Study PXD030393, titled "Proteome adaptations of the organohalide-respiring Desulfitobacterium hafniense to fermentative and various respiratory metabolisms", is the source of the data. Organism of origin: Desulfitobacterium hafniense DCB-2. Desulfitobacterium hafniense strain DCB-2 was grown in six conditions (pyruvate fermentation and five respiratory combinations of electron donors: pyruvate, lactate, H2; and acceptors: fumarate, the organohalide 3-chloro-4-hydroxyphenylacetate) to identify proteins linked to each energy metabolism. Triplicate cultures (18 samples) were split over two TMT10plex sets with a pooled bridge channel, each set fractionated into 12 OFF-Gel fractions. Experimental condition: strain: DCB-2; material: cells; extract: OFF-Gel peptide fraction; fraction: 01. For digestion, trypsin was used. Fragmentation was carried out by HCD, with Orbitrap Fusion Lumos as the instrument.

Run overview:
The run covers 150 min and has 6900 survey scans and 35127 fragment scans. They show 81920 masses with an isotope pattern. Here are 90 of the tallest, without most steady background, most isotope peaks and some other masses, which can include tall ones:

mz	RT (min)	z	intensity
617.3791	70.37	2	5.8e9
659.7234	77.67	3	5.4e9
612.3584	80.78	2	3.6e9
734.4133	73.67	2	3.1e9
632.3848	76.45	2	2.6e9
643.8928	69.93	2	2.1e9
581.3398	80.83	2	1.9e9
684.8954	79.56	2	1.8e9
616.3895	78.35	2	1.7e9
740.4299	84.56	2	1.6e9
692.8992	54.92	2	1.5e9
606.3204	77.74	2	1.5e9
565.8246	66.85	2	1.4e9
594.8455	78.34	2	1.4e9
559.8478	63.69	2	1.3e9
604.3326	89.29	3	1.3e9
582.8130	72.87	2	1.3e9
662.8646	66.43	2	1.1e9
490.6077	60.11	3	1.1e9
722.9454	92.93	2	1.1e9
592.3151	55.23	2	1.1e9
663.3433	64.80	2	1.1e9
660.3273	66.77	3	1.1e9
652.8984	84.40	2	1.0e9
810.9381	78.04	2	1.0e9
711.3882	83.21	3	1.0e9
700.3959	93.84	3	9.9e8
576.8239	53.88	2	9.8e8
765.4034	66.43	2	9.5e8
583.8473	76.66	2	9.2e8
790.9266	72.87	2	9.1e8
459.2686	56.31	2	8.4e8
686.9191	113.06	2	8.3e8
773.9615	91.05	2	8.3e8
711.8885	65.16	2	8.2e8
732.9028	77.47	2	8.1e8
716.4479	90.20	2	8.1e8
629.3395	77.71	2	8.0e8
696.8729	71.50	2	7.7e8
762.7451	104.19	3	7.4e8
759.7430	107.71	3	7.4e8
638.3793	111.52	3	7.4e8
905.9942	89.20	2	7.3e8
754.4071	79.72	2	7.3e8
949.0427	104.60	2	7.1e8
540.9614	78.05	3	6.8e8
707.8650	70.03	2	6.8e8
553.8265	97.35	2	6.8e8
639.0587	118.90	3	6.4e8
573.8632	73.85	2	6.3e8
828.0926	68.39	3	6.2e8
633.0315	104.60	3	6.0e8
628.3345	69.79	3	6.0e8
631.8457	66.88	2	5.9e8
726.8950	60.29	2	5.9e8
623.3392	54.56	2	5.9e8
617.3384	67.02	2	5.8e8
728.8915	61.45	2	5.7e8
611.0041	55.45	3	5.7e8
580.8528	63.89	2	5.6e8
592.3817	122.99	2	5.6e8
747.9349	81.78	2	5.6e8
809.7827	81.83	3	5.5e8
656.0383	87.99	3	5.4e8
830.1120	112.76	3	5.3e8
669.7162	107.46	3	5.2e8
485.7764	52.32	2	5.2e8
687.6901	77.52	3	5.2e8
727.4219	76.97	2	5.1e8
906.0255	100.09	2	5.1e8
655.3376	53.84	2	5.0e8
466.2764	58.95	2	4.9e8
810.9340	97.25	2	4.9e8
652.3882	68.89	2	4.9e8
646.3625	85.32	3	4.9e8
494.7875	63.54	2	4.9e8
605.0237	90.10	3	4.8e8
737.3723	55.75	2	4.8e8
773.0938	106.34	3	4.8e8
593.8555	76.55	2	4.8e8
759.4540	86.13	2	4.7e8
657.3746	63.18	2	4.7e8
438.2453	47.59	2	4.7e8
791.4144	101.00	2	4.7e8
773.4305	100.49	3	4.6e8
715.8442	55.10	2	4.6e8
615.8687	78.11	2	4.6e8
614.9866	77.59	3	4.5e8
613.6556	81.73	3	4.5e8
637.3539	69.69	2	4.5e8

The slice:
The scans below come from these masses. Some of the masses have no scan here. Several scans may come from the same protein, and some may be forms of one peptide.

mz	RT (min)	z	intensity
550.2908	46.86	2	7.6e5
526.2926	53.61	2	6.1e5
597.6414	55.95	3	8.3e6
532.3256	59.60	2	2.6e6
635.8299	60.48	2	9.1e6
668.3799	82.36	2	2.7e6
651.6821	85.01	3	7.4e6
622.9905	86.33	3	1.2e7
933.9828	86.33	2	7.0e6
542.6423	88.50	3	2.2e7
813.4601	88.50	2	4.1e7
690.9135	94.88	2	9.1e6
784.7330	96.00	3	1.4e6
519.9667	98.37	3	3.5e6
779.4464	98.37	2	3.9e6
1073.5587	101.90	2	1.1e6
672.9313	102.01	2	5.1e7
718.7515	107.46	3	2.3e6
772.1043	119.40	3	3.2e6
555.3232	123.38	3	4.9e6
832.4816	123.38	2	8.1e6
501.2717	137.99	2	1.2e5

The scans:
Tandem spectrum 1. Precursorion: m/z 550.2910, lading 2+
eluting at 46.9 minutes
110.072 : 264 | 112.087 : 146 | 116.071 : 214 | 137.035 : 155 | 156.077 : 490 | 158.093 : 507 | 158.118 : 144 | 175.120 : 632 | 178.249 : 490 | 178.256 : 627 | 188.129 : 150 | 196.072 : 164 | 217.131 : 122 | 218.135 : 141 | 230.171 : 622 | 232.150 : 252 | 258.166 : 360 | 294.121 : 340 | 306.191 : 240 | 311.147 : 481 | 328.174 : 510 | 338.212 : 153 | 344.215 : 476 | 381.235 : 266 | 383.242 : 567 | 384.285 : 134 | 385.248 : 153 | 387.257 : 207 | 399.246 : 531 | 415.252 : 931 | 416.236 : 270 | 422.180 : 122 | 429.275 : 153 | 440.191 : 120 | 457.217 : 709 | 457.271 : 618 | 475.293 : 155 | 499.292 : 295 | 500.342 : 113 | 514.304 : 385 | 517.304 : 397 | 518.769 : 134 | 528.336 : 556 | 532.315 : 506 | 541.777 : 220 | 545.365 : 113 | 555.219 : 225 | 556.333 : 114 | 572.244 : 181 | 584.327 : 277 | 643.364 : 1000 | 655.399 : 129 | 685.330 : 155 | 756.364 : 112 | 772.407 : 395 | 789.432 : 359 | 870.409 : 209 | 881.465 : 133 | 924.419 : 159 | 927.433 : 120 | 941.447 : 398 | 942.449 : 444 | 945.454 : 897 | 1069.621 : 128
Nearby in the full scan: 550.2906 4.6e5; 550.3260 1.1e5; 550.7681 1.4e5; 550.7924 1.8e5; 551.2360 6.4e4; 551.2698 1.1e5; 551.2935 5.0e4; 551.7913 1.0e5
Likeliest peptide: [TMT6plex]-NAIDEH[Oxidation]R [90%]
Source protein: Transcriptional regulator, GntR family (Dhaf_0088, B8FY52)
Peak assignments:
175.120	y1
328.174	y2
457.217	y3
572.244	y4
685.330	y5
756.364	y6
344.215	b1
415.252	b2
528.336	b3
643.364	b4
772.407	b5
158.093	y1-NH3
311.147	y2-NH3
440.191	y3-NH3
555.219	y4-NH3
387.257	a2
500.342	a3
541.777	p-NH3++
110.072	H immonium
112.087	R-NH3 immonium
230.171	whole tag

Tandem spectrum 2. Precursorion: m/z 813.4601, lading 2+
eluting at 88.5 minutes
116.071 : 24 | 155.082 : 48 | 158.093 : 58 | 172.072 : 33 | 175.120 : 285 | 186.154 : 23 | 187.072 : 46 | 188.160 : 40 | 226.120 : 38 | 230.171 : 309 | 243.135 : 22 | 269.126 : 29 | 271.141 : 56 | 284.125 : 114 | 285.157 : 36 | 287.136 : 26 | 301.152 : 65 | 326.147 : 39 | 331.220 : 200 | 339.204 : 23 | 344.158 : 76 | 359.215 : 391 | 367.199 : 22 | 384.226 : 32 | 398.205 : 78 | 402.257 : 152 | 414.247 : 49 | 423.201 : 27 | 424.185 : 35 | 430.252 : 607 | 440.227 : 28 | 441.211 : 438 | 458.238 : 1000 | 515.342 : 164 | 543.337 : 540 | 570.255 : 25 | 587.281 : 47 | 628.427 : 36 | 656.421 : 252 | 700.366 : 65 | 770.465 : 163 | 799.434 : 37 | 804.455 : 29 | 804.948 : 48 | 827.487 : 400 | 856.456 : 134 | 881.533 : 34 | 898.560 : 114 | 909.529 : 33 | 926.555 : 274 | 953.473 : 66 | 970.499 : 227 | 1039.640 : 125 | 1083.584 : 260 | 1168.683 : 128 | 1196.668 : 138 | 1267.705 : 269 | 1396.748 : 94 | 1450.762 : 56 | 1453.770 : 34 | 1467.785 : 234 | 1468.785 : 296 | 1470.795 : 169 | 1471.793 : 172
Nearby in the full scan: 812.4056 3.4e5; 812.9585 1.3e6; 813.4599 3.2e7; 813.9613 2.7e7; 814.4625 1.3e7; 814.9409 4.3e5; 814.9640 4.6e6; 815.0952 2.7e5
Likeliest peptide: [TMT6plex]-EAIINGVLEPGER [99%]
Source protein: Transcriptional regulator, GntR family (Dhaf_0088, B8FY52)
Peak assignments:
175.120	y1
458.238	y4
587.281	y5
700.366	y6
799.434	y7
856.456	y8
970.499	y9
1083.584	y10
1196.668	y11
1267.705	y12
359.215	b1
430.252	b2
543.337	b3
656.421	b4
770.465	b5
827.487	b6
926.555	b7
1039.640	b8
1168.683	b9
158.093	y1-NH3
287.136	y2-NH3
344.158	y3-NH3
440.227	y4-H2O
441.211	y4-NH3
570.255	y5-NH3
953.473	y9-NH3
909.529	b7-NH3
331.220	a1
402.257	a2
515.342	a3
628.427	a4
898.560	a7
804.455	p-H2O++
804.948	p-NH3++
155.082	int. PG
172.072	int. NG
187.072	int. GE
243.135	int. LE
271.141	int. NGV
284.125	int. EPG
285.157	int. ING
384.226	int. INGV
230.171	whole tag

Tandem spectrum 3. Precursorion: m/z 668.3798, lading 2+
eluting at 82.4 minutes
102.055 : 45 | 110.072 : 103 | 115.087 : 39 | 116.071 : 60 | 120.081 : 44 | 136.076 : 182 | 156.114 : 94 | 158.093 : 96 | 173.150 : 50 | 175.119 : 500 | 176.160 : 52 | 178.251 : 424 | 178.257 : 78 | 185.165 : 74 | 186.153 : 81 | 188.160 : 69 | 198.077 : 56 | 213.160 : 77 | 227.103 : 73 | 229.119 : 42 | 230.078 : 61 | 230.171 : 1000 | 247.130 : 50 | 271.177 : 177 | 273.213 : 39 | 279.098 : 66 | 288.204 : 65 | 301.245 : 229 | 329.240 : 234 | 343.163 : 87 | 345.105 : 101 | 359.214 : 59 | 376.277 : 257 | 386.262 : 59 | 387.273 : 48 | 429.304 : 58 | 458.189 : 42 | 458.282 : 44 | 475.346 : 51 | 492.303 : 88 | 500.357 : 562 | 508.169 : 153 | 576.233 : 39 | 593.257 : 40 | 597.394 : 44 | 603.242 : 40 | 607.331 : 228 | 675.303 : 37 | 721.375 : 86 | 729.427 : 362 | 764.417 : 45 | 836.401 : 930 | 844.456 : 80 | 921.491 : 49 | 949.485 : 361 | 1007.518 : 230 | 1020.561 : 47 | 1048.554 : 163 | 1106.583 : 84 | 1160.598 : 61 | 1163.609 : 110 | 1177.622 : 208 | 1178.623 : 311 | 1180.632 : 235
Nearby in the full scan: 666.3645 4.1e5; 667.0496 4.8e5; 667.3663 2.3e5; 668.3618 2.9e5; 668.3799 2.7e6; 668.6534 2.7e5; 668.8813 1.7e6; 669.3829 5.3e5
Likeliest peptide: [TMT6plex]-VYDNDLVIR [99%]
Source protein: CRISPR-associated protein Cas5 (Dhaf_2183, B8FSK6)
Peak assignments:
175.119	y1
288.204	y2
387.273	y3
500.357	y4
729.427	y6
844.456	y7
1007.518	y8
329.240	b1
492.303	b2
607.331	b3
721.375	b4
836.401	b5
949.485	b6
1048.554	b7
158.093	y1-NH3
271.177	y2-NH3
301.245	a1
921.491	a6
1020.561	a7
185.165	int. LV-CO
213.160	int. LV
229.119	int. DL
230.078	int. DN
279.098	int. YD
343.163	int. NDL
345.105	int. DND
458.189	int. DNDL
508.169	int. YDND
136.076	Y immonium
230.171	whole tag

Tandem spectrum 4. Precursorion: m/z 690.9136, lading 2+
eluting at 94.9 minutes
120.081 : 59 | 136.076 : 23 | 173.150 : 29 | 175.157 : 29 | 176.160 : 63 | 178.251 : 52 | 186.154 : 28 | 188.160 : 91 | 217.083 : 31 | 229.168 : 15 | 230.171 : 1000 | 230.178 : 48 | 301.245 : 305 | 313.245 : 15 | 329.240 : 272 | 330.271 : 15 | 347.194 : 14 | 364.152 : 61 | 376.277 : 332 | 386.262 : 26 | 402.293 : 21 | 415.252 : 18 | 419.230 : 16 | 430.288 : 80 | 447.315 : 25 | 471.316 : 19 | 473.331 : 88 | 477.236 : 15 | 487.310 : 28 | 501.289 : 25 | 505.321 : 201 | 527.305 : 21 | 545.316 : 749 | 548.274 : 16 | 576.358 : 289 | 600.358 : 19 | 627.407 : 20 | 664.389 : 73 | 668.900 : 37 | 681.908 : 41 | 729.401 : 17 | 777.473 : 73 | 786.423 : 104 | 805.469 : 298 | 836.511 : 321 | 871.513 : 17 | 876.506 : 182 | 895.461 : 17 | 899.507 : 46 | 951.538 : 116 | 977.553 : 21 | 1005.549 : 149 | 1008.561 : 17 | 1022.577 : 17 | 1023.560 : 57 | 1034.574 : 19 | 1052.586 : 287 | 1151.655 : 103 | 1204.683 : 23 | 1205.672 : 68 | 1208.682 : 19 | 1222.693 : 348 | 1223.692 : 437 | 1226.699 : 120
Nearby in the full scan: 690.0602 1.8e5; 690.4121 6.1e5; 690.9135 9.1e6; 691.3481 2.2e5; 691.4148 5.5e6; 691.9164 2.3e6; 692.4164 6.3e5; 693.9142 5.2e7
Likeliest peptide: [TMT6plex]-VTDFLAEK[TMT6plex] [99%]
Source protein: Adenylosuccinate synthetase (purA, B8G0I5)
Peak assignments:
376.277	y1
505.321	y2
576.358	y3
836.511	y5
951.538	y6
1052.586	y7
329.240	b1
430.288	b2
545.316	b3
805.469	b5
876.506	b6
1005.549	b7
487.310	y2-H2O
1034.574	y7-H2O
527.305	b3-H2O
301.245	a1
402.293	a2
777.473	a5
977.553	a7
681.908	p-H2O++
217.083	int. TD
364.152	int. TDF
477.236	int. TDFL
120.081	F immonium
230.171	whole tag

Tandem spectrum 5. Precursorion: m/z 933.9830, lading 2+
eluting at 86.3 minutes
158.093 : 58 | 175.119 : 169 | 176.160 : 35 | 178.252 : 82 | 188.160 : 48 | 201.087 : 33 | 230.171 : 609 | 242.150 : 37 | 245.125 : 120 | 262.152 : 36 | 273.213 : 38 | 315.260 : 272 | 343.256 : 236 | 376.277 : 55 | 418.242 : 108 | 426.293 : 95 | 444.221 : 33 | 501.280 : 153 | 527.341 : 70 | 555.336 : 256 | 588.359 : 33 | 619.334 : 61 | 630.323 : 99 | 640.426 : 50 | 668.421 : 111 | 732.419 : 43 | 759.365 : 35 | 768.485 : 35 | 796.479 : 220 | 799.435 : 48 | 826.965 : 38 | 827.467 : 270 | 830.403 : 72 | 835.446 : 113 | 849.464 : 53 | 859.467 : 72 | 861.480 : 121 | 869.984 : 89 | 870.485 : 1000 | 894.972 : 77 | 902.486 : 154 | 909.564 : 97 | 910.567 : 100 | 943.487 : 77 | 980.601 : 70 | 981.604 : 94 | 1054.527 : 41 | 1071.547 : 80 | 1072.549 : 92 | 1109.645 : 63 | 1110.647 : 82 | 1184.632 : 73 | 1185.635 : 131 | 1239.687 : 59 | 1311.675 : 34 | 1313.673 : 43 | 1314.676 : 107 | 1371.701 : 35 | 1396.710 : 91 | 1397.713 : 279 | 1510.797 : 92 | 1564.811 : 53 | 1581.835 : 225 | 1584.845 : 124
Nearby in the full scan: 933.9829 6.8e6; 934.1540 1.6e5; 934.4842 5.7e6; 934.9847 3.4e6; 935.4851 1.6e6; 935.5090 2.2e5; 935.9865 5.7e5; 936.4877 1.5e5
Likeliest peptide: [TMT6plex]-LM[Oxidation]EIQLAEEM[Oxidation]GVSR [90%]
Source protein: Transcriptional regulator, GntR family (Dhaf_0088, B8FY52)
Peak assignments:
175.119	y1
262.152	y2
418.242	y4
343.256	b1
619.334	b3
732.419	b4
158.093	y1-NH3
245.125	y2-NH3
501.280	y5-CH4SO
630.323	y6-CH4SO
759.365	y7-CH4SO
830.403	y8-CH4SO
943.487	y9-CH4SO
1071.547	y10-CH4SO
1184.632	y11-CH4SO
1313.673	y12-CH4SO
426.293	b2-CH4SO
555.336	b3-CH4SO
668.421	b4-CH4SO
796.479	b5-CH4SO
909.564	b6-CH4SO
980.601	b7-CH4SO
1109.645	b8-CH4SO
315.260	a1
230.171	whole tag
910.567	b6-CH4SO M+1
1072.549	y10-CH4SO M+1
1110.647	b8-CH4SO M+1

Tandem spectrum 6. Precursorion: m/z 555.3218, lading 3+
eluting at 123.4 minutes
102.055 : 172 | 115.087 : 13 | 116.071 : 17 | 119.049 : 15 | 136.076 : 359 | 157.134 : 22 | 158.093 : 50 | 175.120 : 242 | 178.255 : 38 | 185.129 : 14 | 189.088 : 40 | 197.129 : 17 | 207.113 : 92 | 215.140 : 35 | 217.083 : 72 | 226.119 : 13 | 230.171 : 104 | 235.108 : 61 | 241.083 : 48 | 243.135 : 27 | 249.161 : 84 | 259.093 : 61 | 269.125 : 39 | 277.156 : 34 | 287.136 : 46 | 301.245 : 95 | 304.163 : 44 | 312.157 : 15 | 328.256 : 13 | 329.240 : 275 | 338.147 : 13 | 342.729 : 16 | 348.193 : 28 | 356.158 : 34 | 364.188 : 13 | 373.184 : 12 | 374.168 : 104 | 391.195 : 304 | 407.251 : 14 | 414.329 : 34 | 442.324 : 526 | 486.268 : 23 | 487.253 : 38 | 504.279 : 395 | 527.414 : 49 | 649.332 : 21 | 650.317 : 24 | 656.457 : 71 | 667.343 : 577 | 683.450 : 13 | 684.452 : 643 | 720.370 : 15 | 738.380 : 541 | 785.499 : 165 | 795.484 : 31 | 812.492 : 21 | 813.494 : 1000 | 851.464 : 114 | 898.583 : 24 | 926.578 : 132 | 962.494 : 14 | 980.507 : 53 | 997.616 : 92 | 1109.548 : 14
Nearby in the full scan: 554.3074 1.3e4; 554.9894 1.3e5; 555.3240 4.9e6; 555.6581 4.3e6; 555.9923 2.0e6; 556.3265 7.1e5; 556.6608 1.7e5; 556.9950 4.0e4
Likeliest peptide: [TMT6plex]-VLLEELAYLSER [99%]
Source protein: Adenylosuccinate synthetase (purA, B8G0I5)
Peak assignments:
175.120	y1
304.163	y2
391.195	y3
504.279	y4
667.343	y5
738.380	y6
851.464	y7
980.507	y8
1109.548	y9
329.240	b1
442.324	b2
684.452	b4
813.494	b5
926.578	b6
997.616	b7
158.093	y1-NH3
287.136	y2-NH3
373.184	y3-H2O
374.168	y3-NH3
486.268	y4-H2O
487.253	y4-NH3
649.332	y5-H2O
650.317	y5-NH3
720.370	y6-H2O
962.494	y8-H2O
795.484	b5-H2O
301.245	a1
414.329	a2
527.414	a3
656.457	a4
785.499	a5
898.583	a6
157.134	int. LA-CO
185.129	int. LA
189.088	int. SE-CO
207.113	int. AY-CO
215.140	int. LE-CO
217.083	int. SE
235.108	int. AY
241.083	int. EE-H2O
243.135	int. LE
249.161	int. YL-CO
259.093	int. EE
277.156	int. YL
348.193	int. LAY
364.188	int. YLS
102.055	E immonium
136.076	Y immonium
230.171	whole tag

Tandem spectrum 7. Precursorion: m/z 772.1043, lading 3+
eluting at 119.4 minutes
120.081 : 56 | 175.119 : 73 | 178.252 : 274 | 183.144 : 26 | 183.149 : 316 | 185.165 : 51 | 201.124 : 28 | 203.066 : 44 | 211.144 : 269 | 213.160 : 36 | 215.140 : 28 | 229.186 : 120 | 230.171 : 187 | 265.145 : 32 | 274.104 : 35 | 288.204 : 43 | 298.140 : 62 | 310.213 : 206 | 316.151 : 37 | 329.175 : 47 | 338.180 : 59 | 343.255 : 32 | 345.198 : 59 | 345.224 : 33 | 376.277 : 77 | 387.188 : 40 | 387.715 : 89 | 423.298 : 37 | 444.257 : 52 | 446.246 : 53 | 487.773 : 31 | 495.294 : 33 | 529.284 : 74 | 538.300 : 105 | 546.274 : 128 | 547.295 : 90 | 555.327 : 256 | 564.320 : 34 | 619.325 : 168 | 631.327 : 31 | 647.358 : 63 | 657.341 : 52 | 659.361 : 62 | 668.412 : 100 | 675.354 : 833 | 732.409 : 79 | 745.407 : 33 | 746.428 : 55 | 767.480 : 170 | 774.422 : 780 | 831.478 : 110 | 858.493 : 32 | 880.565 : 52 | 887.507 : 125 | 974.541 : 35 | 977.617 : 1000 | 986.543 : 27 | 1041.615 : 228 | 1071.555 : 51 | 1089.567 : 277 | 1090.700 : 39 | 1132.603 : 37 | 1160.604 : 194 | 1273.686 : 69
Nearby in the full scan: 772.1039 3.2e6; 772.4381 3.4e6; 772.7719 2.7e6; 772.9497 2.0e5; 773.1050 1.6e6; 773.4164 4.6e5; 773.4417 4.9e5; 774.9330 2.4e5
Likeliest peptide: [TMT6plex]-DTTQVLSDALPIVIPSM[Oxidation]LR [99%]
Source protein: CRISPR-associated protein Cas5 (Dhaf_2183, B8FSK6)
Peak assignments:
175.119	y1
288.204	y2
619.325	y5
732.409	y6
831.478	y7
1041.615	y9
345.198	b1
446.246	b2
547.295	b3
675.354	b4
774.422	b5
887.507	b6
974.541	b7
1089.567	b8
1160.604	b9
1273.686	b10
555.327	y5-CH4SO
668.412	y6-CH4SO
767.480	y7-CH4SO
880.565	y8-CH4SO
977.617	y9-CH4SO
1090.700	y10-CH4SO
529.284	b3-H2O
657.341	b4-H2O
1071.555	b8-H2O
647.358	a4
746.428	a5
1132.603	a9
183.149	int. LP-CO
185.165	int. VL-CO
201.124	int. LS
203.066	int. SD
211.144	int. LP
213.160	int. VL
274.104	int. SDA
298.140	int. LSD-H2O
310.213	int. PIV
316.151	int. LSD
387.188	int. LSDA
423.298	int. LPIV
230.171	whole tag

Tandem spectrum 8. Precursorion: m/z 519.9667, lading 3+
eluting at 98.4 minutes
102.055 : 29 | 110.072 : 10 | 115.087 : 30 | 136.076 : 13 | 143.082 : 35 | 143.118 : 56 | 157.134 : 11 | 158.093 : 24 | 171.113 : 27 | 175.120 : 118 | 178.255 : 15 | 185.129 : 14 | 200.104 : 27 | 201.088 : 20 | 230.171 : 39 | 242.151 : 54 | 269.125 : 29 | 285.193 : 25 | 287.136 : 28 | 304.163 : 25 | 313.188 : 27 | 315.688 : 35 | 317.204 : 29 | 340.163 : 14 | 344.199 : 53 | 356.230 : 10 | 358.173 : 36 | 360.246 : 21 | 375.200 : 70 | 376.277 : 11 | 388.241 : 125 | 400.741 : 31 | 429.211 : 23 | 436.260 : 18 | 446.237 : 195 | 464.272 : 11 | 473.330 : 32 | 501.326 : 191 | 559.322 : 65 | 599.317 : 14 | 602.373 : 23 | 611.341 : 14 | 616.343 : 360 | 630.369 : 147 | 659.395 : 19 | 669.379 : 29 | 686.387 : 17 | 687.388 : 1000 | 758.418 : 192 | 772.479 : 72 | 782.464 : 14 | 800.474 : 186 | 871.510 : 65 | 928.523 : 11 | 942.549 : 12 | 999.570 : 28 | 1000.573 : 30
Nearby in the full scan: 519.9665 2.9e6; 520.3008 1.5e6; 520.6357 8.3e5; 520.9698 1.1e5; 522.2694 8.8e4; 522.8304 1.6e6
Likeliest peptide: [TMT6plex]-SALEGLAAGLAAER [99%]
Source protein: Transcriptional regulator, GntR family (Dhaf_0088, B8FY52)
Peak assignments:
175.120	y1
304.163	y2
375.200	y3
446.237	y4
559.322	y5
616.343	y6
758.418	y8
436.260	y9++
928.523	y10
317.204	b1
388.241	b2
501.326	b3
630.369	b4
687.388	b5
800.474	b6
871.510	b7
942.549	b8
999.570	b9
158.093	y1-NH3
287.136	y2-NH3
358.173	y3-NH3
429.211	y4-NH3
599.317	y6-NH3
669.379	b5-H2O
782.464	b6-H2O
360.246	a2
473.330	a3
602.373	a4
659.395	a5
772.479	a6
115.087	int. AA-CO
143.082	int. AA
143.118	int. GL-CO
157.134	int. AL-CO
171.113	int. GL
185.129	int. AL
200.104	int. AAG
201.088	int. AE
242.151	int. GLA
313.188	int. GLAA
102.055	E immonium
230.171	whole tag
1000.573	b9 M+1

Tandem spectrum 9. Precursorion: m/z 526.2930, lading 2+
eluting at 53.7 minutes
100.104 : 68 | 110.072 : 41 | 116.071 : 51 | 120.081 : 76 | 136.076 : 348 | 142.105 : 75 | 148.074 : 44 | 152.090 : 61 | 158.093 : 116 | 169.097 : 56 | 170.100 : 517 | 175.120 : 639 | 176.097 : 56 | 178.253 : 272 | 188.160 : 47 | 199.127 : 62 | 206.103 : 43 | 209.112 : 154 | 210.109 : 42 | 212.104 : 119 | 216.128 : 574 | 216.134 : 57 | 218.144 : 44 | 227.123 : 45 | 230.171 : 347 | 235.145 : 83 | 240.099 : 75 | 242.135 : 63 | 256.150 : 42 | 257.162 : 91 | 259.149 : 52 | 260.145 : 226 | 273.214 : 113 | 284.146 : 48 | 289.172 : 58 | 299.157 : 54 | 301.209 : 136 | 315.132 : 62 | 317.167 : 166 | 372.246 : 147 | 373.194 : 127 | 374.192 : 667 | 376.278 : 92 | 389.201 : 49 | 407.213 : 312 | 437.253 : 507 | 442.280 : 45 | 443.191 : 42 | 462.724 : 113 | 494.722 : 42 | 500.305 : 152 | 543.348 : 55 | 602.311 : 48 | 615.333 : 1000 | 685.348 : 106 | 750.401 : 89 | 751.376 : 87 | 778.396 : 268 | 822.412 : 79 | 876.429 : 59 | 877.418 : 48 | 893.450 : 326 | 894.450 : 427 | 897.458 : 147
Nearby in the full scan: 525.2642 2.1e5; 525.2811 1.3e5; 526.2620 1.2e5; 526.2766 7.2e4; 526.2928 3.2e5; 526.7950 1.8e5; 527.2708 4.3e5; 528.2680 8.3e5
Likeliest peptide: [TMT6plex]-AAQDYVR [98%]
Source protein: Adenylosuccinate synthetase (purA, B8G0I5)
Peak assignments:
175.120	y1
437.253	y3
751.376	y6
301.209	b1
372.246	b2
500.305	b3
615.333	b4
778.396	b5
158.093	y1-NH3
257.162	y2-NH3
273.214	a1
750.401	a5
315.132	int. AQD
136.076	Y immonium
230.171	whole tag

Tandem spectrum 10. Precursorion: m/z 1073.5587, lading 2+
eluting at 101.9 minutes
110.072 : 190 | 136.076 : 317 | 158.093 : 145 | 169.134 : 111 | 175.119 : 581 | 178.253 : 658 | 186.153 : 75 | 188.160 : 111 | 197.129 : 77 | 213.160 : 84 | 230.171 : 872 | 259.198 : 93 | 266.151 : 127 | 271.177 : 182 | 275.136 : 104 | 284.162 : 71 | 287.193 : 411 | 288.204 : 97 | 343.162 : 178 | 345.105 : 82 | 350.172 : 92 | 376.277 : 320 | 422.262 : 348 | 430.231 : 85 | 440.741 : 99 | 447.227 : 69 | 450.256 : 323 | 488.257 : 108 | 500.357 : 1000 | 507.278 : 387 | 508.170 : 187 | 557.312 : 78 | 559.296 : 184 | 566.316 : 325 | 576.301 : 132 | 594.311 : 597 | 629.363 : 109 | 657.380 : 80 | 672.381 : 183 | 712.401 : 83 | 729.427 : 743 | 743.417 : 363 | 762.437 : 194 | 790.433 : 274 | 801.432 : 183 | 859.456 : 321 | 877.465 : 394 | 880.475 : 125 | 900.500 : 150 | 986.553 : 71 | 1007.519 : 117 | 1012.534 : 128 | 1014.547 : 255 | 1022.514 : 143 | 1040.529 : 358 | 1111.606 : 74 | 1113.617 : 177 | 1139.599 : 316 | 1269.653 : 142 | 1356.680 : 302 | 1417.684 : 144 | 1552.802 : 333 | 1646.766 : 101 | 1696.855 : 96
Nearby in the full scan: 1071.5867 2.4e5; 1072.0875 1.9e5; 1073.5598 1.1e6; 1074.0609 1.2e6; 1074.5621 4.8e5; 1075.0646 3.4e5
Relative to scan 3, this peptide measures about 810.36 Da heavier. The peaks in common include scan 3's y1, y2, y4, y6 and y8. Moved by the same mass: scan 3's b1 to 1139.599 (b9 here), b3 to 1417.684 (b11 here), b5 to 1646.766 (b13 here).
Likeliest peptide: [TMT6plex]-GYGSPVSYVYDNDLVIR [99%]
Source protein: CRISPR-associated protein Cas5 (Dhaf_2183, B8FSK6)
Peak assignments:
175.119	y1
288.204	y2
500.357	y4
729.427	y6
1007.519	y8
1269.653	y10
1356.680	y11
1552.802	y13
1696.855	y15
287.193	b1
450.256	b2
507.278	b3
594.311	b4
790.433	b6
877.465	b7
1040.529	b8
1139.599	b9
1417.684	b11
1646.766	b13
158.093	y1-NH3
271.177	y2-NH3
712.401	y6-NH3
576.301	b4-H2O
859.456	b7-H2O
1022.514	b8-H2O
259.198	a1
422.262	a2
566.316	a4
762.437	a6
1012.534	a8
1111.606	a9
169.134	int. PV-CO
197.129	int. PV
213.160	int. LV
266.151	int. SPV-H2O
284.162	int. SPV
343.162	int. NDL
345.105	int. DND
350.172	int. VSY
447.227	int. PVSY
508.170	int. YDND
136.076	Y immonium
230.171	whole tag

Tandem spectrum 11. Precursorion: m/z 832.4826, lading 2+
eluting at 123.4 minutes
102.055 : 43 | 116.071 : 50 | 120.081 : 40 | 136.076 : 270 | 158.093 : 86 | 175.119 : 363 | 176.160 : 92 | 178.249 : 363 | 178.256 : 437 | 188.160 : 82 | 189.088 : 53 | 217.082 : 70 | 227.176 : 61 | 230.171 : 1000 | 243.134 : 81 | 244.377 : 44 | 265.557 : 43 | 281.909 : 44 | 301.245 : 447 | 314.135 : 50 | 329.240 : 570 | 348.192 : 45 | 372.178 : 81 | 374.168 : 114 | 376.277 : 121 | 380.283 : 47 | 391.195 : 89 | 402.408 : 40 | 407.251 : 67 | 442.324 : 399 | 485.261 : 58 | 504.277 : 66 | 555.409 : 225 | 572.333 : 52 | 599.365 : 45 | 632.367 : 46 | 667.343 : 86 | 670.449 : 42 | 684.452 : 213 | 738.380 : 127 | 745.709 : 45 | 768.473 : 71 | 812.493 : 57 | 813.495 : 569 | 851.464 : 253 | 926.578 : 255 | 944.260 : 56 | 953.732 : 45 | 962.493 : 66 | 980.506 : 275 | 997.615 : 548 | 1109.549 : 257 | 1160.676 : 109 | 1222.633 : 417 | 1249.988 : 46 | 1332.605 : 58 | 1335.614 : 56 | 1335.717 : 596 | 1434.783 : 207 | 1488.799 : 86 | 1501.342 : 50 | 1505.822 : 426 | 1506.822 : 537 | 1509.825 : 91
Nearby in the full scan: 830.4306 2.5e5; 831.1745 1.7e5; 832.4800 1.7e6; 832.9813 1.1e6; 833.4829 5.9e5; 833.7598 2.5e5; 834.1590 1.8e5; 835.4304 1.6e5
Same neutral mass as scan 6, in a different charge state and at about the same time. Shared peaks include that scan's y1, y3, y4, y5, y6, y7, y8 and y9.
Likeliest peptide: [TMT6plex]-VLLEELAYLSER [99%]
Source protein: Adenylosuccinate synthetase (purA, B8G0I5)
Peak assignments:
175.119	y1
391.195	y3
504.277	y4
667.343	y5
738.380	y6
851.464	y7
980.506	y8
1109.549	y9
1222.633	y10
1335.717	y11
329.240	b1
442.324	b2
555.409	b3
684.452	b4
813.495	b5
926.578	b6
997.615	b7
1160.676	b8
158.093	y1-NH3
374.168	y3-NH3
962.493	y8-H2O
301.245	a1
189.088	int. SE-CO
217.082	int. SE
227.176	int. LL
243.134	int. LE
348.192	int. LAY
372.178	int. LEE
485.261	int. LLEE
102.055	E immonium
136.076	Y immonium
230.171	whole tag

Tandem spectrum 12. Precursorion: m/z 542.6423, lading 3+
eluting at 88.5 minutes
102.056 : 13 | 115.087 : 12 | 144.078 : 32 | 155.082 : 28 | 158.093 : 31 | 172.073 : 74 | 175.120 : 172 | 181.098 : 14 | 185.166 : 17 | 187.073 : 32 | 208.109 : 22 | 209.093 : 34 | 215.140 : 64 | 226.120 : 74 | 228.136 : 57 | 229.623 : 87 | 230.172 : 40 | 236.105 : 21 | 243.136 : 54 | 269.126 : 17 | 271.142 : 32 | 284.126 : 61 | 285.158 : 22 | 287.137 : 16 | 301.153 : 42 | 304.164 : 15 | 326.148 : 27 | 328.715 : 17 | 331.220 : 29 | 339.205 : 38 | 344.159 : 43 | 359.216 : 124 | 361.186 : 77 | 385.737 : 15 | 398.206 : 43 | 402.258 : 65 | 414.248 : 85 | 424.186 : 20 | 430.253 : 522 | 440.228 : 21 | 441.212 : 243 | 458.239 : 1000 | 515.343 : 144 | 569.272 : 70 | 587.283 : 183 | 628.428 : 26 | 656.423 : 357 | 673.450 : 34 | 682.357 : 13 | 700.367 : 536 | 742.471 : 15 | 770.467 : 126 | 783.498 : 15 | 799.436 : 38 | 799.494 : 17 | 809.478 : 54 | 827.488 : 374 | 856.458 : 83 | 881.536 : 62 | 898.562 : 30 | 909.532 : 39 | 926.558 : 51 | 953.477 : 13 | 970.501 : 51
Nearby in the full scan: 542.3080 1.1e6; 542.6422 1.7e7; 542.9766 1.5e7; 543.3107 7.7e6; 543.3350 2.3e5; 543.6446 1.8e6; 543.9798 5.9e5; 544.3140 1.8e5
The same neutral mass as scan 2, at another charge and at about the same time. Recurring here: scan 2's b7, y1, y4, y5, y6, y7, y8 and y9.
Likeliest peptide: [TMT6plex]-EAIINGVLEPGER [99%]
Source protein: Transcriptional regulator, GntR family (Dhaf_0088, B8FY52)
Peak assignments:
175.120	y1
304.164	y2
361.186	y3
181.098	y3++
458.239	y4
229.623	y4++
587.283	y5
700.367	y6
799.436	y7
856.458	y8
970.501	y9
359.216	b1
430.253	b2
656.423	b4
770.467	b5
827.488	b6
926.558	b7
158.093	y1-NH3
287.137	y2-NH3
344.159	y3-NH3
440.228	y4-H2O
441.212	y4-NH3
569.272	y5-H2O
682.357	y6-H2O
953.477	y9-NH3
809.478	b6-H2O
909.532	b7-NH3
331.220	a1
402.258	a2
515.343	a3
628.428	a4
742.471	a5
799.494	a6
898.562	a7
144.078	int. NG-CO
155.082	int. PG
172.073	int. NG
187.073	int. GE
215.140	int. LE-CO
228.136	int. IN
243.136	int. LE
271.142	int. NGV
284.126	int. EPG
285.158	int. ING
102.056	E immonium
230.172	whole tag

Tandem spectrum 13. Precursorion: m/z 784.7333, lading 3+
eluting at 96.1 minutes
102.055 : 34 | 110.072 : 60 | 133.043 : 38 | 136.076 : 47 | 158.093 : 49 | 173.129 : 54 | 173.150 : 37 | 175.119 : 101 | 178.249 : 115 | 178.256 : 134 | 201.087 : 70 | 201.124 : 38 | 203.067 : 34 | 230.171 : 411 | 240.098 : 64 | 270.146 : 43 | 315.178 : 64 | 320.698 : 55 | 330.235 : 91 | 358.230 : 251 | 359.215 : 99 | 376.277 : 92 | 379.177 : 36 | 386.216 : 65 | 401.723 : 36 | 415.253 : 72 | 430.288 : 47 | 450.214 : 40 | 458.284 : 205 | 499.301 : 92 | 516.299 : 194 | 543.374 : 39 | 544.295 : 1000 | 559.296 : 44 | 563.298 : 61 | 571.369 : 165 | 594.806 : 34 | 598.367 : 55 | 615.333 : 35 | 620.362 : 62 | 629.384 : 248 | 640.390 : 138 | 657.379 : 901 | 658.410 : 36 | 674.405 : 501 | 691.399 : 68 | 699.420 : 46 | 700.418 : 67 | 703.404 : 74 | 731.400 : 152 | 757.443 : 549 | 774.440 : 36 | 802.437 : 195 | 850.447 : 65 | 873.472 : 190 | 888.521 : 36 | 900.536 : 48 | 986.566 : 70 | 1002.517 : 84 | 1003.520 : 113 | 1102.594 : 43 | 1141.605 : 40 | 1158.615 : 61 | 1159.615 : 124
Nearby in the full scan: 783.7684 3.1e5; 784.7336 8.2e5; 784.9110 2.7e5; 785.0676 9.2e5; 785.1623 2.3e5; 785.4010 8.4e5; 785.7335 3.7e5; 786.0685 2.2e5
Likeliest peptide: [TMT6plex]-EVIC[Carbamidomethyl]AAEQGDSLSTVLAGM[Oxidation]R [99%]
Source protein: Acyl-CoA dehydrogenase domain protein (Dhaf_4530, B8FWN3)
Peak assignments:
175.119	y1
379.177	y3
450.214	y4
563.298	y5
850.447	y8
359.215	b1
458.284	b2
571.369	b3
731.400	b4
802.437	b5
873.472	b6
1002.517	b7
158.093	y1-NH3
315.178	y3-CH4SO
386.216	y4-CH4SO
499.301	y5-CH4SO
598.367	y6-CH4SO
699.420	y7-CH4SO
986.566	y10-CH4SO
1158.615	y12-CH4SO
430.288	a2
543.374	a3
703.404	a4
774.440	a5
102.055	E immonium
133.043	C(cam) immonium
230.171	whole tag

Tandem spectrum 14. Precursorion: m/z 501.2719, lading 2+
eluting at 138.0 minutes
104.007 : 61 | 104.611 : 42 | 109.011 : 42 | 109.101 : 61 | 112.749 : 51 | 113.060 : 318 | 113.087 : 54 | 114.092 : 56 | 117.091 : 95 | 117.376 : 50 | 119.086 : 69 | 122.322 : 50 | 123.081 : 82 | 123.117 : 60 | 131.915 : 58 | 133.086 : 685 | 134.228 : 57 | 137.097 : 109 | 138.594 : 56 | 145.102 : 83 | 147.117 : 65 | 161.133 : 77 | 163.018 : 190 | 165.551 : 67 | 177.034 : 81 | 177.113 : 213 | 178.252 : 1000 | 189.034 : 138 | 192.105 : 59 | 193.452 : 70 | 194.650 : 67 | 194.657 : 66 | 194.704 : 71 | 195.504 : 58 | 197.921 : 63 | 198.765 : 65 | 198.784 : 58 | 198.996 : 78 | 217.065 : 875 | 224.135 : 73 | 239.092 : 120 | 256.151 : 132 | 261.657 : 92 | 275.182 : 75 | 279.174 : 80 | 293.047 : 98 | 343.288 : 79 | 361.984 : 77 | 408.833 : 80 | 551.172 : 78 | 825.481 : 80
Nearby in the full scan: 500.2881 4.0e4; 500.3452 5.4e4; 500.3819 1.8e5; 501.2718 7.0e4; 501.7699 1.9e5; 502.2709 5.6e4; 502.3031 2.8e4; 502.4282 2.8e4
Likeliest peptide: unidentified

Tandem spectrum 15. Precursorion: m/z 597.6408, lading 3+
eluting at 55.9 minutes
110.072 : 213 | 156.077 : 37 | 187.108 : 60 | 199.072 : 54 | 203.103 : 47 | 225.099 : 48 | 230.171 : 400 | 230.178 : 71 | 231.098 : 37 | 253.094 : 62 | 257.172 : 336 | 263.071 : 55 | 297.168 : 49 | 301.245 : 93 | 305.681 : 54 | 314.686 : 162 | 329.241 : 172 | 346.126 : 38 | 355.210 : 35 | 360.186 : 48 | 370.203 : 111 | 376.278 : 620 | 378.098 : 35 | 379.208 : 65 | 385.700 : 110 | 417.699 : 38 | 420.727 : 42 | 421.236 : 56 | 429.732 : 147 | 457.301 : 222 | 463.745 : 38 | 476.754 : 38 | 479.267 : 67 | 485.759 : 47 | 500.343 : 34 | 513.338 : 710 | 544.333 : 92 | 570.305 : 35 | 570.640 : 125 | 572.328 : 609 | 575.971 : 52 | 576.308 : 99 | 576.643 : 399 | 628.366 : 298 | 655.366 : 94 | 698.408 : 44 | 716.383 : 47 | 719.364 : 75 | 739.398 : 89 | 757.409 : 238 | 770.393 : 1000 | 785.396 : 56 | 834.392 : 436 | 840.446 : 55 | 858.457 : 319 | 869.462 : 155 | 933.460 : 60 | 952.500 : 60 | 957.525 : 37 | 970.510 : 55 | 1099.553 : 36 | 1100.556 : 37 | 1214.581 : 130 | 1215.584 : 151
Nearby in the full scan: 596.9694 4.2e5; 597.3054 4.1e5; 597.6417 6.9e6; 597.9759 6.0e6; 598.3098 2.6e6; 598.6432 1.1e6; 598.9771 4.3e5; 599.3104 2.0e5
Likeliest peptide: [TMT6plex]-VQDM[Oxidation]DVTEDHK[TMT6plex] [99%]
Source protein: Acyl-CoA dehydrogenase domain protein (Dhaf_4530, B8FWN3)
Peak assignments:
376.278	y1
513.338	y2
257.172	y2++
628.366	y3
314.686	y3++
757.409	y4
379.208	y4++
858.457	y5
429.732	y5++
957.525	y6
479.267	y6++
329.241	b1
457.301	b2
572.328	b3
719.364	b4
834.392	b5
933.460	b6
305.681	y3-H2O++
739.398	y4-H2O
370.203	y4-H2O++
840.446	y5-H2O
420.727	y5-H2O++
655.366	b4-CH4SO
770.393	b5-CH4SO
869.462	b6-CH4SO
970.510	b7-CH4SO
1099.553	b8-CH4SO
1214.581	b9-CH4SO
301.245	a1
544.333	a3
576.308	p-CH4SO+++
203.103	int. TE-CO
225.099	int. DH-CO
231.098	int. TE
253.094	int. DH
263.071	int. DM[Oxidation]
346.126	int. TED
378.098	int. DM[Oxidation]D
110.072	H immonium
230.171	whole tag
1100.556	b8-CH4SO M+1
1215.584	b9-CH4SO M+1

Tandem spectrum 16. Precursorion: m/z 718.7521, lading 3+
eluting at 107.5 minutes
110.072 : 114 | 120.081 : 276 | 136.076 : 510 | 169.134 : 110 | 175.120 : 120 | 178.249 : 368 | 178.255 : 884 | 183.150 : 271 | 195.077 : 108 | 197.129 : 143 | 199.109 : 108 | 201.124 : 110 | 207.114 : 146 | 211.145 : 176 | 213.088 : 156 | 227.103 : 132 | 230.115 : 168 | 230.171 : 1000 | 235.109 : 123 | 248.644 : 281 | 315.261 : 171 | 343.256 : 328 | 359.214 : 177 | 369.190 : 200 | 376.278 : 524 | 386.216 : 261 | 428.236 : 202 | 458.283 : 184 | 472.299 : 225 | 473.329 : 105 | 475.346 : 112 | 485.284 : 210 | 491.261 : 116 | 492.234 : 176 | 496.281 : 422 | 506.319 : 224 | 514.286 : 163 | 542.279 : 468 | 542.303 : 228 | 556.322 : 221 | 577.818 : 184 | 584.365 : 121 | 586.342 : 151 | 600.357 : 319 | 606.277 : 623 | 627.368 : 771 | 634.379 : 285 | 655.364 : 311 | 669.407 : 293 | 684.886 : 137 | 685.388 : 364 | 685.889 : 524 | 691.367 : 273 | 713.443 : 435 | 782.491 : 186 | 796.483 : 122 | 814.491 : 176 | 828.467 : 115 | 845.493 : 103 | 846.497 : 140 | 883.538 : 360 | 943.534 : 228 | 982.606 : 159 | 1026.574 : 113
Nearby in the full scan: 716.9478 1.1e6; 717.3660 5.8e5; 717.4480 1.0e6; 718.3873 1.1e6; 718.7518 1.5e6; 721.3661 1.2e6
Likeliest peptide: [TMT6plex]-IEQLTETQVTLIAVGPGR [99%]
Source protein: Adenylosuccinate synthetase (purA, B8G0I5)
Peak assignments:
175.120	y1
386.216	y4
485.284	y5
556.322	y6
669.407	y7
782.491	y8
883.538	y9
982.606	y10
343.256	b1
472.299	b2
600.357	b3
713.443	b4
814.491	b5
943.534	b6
369.190	y4-NH3
796.483	b5-H2O
1026.574	b7-H2O
315.261	a1
230.171	whole tag

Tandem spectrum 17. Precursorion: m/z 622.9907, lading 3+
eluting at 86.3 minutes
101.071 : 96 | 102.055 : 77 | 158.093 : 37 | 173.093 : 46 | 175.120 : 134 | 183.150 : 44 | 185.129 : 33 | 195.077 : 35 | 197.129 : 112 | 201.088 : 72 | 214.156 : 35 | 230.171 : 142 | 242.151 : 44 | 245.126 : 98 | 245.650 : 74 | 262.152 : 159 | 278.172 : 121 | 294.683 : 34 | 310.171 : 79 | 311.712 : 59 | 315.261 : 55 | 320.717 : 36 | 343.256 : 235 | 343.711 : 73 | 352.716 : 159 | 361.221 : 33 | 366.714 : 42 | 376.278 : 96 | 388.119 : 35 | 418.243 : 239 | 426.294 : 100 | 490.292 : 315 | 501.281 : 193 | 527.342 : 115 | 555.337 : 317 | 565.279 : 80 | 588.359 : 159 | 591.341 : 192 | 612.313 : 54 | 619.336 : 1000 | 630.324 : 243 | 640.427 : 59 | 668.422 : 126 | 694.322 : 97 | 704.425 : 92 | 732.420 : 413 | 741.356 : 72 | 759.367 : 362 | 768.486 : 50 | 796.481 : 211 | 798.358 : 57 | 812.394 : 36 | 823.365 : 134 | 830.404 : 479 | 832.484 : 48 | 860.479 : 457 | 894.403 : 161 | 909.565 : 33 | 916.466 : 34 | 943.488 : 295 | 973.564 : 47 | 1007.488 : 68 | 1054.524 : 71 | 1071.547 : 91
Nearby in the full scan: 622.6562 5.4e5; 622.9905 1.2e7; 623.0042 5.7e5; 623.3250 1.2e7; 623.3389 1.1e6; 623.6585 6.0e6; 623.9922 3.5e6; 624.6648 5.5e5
Same neutral mass as scan 5, in a different charge state and at about the same time. The peaks in common include scan 5's b1, b3, b4, y1, y2 and y4.
Likeliest peptide: [TMT6plex]-LM[Oxidation]EIQLAEEM[Oxidation]GVSR [99%]
Source protein: Transcriptional regulator, GntR family (Dhaf_0088, B8FY52)
Peak assignments:
175.120	y1
262.152	y2
361.221	y3
418.243	y4
565.279	y5
694.322	y6
823.365	y7
894.403	y8
1007.488	y9
343.256	b1
490.292	b2
619.336	b3
732.420	b4
860.479	b5
973.564	b6
158.093	y1-NH3
245.126	y2-NH3
501.281	y5-CH4SO
630.324	y6-CH4SO
759.367	y7-CH4SO
830.404	y8-CH4SO
943.488	y9-CH4SO
1071.547	y10-CH4SO
426.294	b2-CH4SO
555.337	b3-CH4SO
668.422	b4-CH4SO
796.481	b5-CH4SO
909.565	b6-CH4SO
315.261	a1
591.341	a3
704.425	a4
832.484	a5
173.093	int. AE-CO
185.129	int. LA
201.088	int. AE
214.156	int. IQ-CO
242.151	int. IQ
101.071	Q immonium
102.055	E immonium
230.171	whole tag

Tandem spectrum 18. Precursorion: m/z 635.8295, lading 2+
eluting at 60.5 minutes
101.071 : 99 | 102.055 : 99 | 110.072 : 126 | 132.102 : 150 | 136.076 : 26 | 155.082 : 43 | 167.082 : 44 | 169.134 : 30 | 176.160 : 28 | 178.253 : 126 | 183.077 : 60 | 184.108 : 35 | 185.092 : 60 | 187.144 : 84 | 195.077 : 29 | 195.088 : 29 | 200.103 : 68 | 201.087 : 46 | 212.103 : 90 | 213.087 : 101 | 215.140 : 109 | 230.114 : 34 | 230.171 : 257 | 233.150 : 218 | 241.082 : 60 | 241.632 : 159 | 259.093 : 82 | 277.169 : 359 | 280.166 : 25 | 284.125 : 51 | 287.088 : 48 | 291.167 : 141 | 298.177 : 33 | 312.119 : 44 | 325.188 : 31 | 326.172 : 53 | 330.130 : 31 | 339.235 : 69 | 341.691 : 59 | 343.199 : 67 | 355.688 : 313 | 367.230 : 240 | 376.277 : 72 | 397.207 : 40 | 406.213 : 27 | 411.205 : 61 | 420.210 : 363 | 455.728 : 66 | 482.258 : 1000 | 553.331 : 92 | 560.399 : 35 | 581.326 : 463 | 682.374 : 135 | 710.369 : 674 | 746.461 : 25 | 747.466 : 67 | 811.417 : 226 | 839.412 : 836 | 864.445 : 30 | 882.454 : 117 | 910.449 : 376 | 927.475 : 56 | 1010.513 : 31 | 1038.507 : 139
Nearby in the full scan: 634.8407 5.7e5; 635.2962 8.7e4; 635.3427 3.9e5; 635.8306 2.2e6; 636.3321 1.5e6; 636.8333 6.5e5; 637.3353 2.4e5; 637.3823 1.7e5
Likeliest peptide: [TMT6plex]-HDVEEAQTL [99%]
Source protein: Transcriptional regulator, GntR family (Dhaf_0088, B8FY52)
Peak assignments:
132.102	y1
233.150	y2
367.230	b1
482.258	b2
581.326	b3
710.369	b4
355.688	b4++
839.412	b5
420.210	b5++
910.449	b6
455.728	b6++
1038.507	b7
215.140	y2-H2O
343.199	y3-H2O
411.205	b5-H2O++
339.235	a1
553.331	a3
682.374	a4
811.417	a5
882.454	a6
1010.513	a7
183.077	int. EA-H2O
200.103	int. AQ
201.087	int. EA
212.103	int. QT-H2O
230.114	int. QT
241.082	int. EE-H2O
259.093	int. EE
312.119	int. EEA-H2O
330.130	int. EEA
101.071	Q immonium
102.055	E immonium
110.072	H immonium
230.171	whole tag

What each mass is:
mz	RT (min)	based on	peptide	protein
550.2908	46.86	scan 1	[TMT6plex]-NAIDEH[Oxidation]R	Transcriptional regulator, GntR family (B8FY52)
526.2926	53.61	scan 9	[TMT6plex]-AAQDYVR	purA
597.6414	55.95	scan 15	[TMT6plex]-VQDM[Oxidation]DVTEDHK[TMT6plex]	Acyl-CoA dehydrogenase domain protein (B8FWN3)
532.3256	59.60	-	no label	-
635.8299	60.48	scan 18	[TMT6plex]-HDVEEAQTL	Transcriptional regulator, GntR family (B8FY52)
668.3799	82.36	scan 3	[TMT6plex]-VYDNDLVIR	CRISPR-associated protein Cas5 (B8FSK6)
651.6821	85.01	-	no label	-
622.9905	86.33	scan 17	[TMT6plex]-LM[Oxidation]EIQLAEEM[Oxidation]GVSR	Transcriptional regulator, GntR family (B8FY52)
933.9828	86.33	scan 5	[TMT6plex]-LM[Oxidation]EIQLAEEM[Oxidation]GVSR	Transcriptional regulator, GntR family (B8FY52)
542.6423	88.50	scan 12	[TMT6plex]-EAIINGVLEPGER	Transcriptional regulator, GntR family (B8FY52)
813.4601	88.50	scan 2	[TMT6plex]-EAIINGVLEPGER	Transcriptional regulator, GntR family (B8FY52)
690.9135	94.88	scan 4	[TMT6plex]-VTDFLAEK[TMT6plex]	purA
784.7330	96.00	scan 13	[TMT6plex]-EVIC[Carbamidomethyl]AAEQGDSLSTVLAGM[Oxidation]R	Acyl-CoA dehydrogenase domain protein (B8FWN3)
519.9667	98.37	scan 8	[TMT6plex]-SALEGLAAGLAAER	Transcriptional regulator, GntR family (B8FY52)
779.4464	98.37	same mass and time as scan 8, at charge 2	[TMT6plex]-SALEGLAAGLAAER	Transcriptional regulator, GntR family (B8FY52)
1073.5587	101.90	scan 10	[TMT6plex]-GYGSPVSYVYDNDLVIR	CRISPR-associated protein Cas5 (B8FSK6)
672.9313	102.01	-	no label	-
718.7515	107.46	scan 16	[TMT6plex]-IEQLTETQVTLIAVGPGR	purA
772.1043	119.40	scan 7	[TMT6plex]-DTTQVLSDALPIVIPSM[Oxidation]LR	CRISPR-associated protein Cas5 (B8FSK6)
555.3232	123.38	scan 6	[TMT6plex]-VLLEELAYLSER	purA
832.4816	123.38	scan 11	[TMT6plex]-VLLEELAYLSER	purA
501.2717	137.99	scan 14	no label	-

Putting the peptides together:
- Scans 1, 2, 5, 8, 12, 17 and 18: 5 peptides of Transcriptional regulator, GntR family (Dhaf_0088, B8FY52). These scans cover residues 26-52, 94-107, 180-186 and 195-203 of its 239 residues.
- Scans 3, 7 and 10: 3 peptides of CRISPR-associated protein Cas5 (Dhaf_2183, B8FSK6). These scans cover residues 169-187 and 193-209 of its 224 residues.
- Scans 4, 6, 9, 11 and 16: 4 peptides of Adenylosuccinate synthetase (purA, B8G0I5). These scans cover residues 19-26, 78-89, 392-398 and 400-417 of its 427 residues.
- Scans 13 and 15: 2 peptides of Acyl-CoA dehydrogenase domain protein (Dhaf_4530, B8FWN3). These scans cover residues 508-518 and 542-561 of its 591 residues.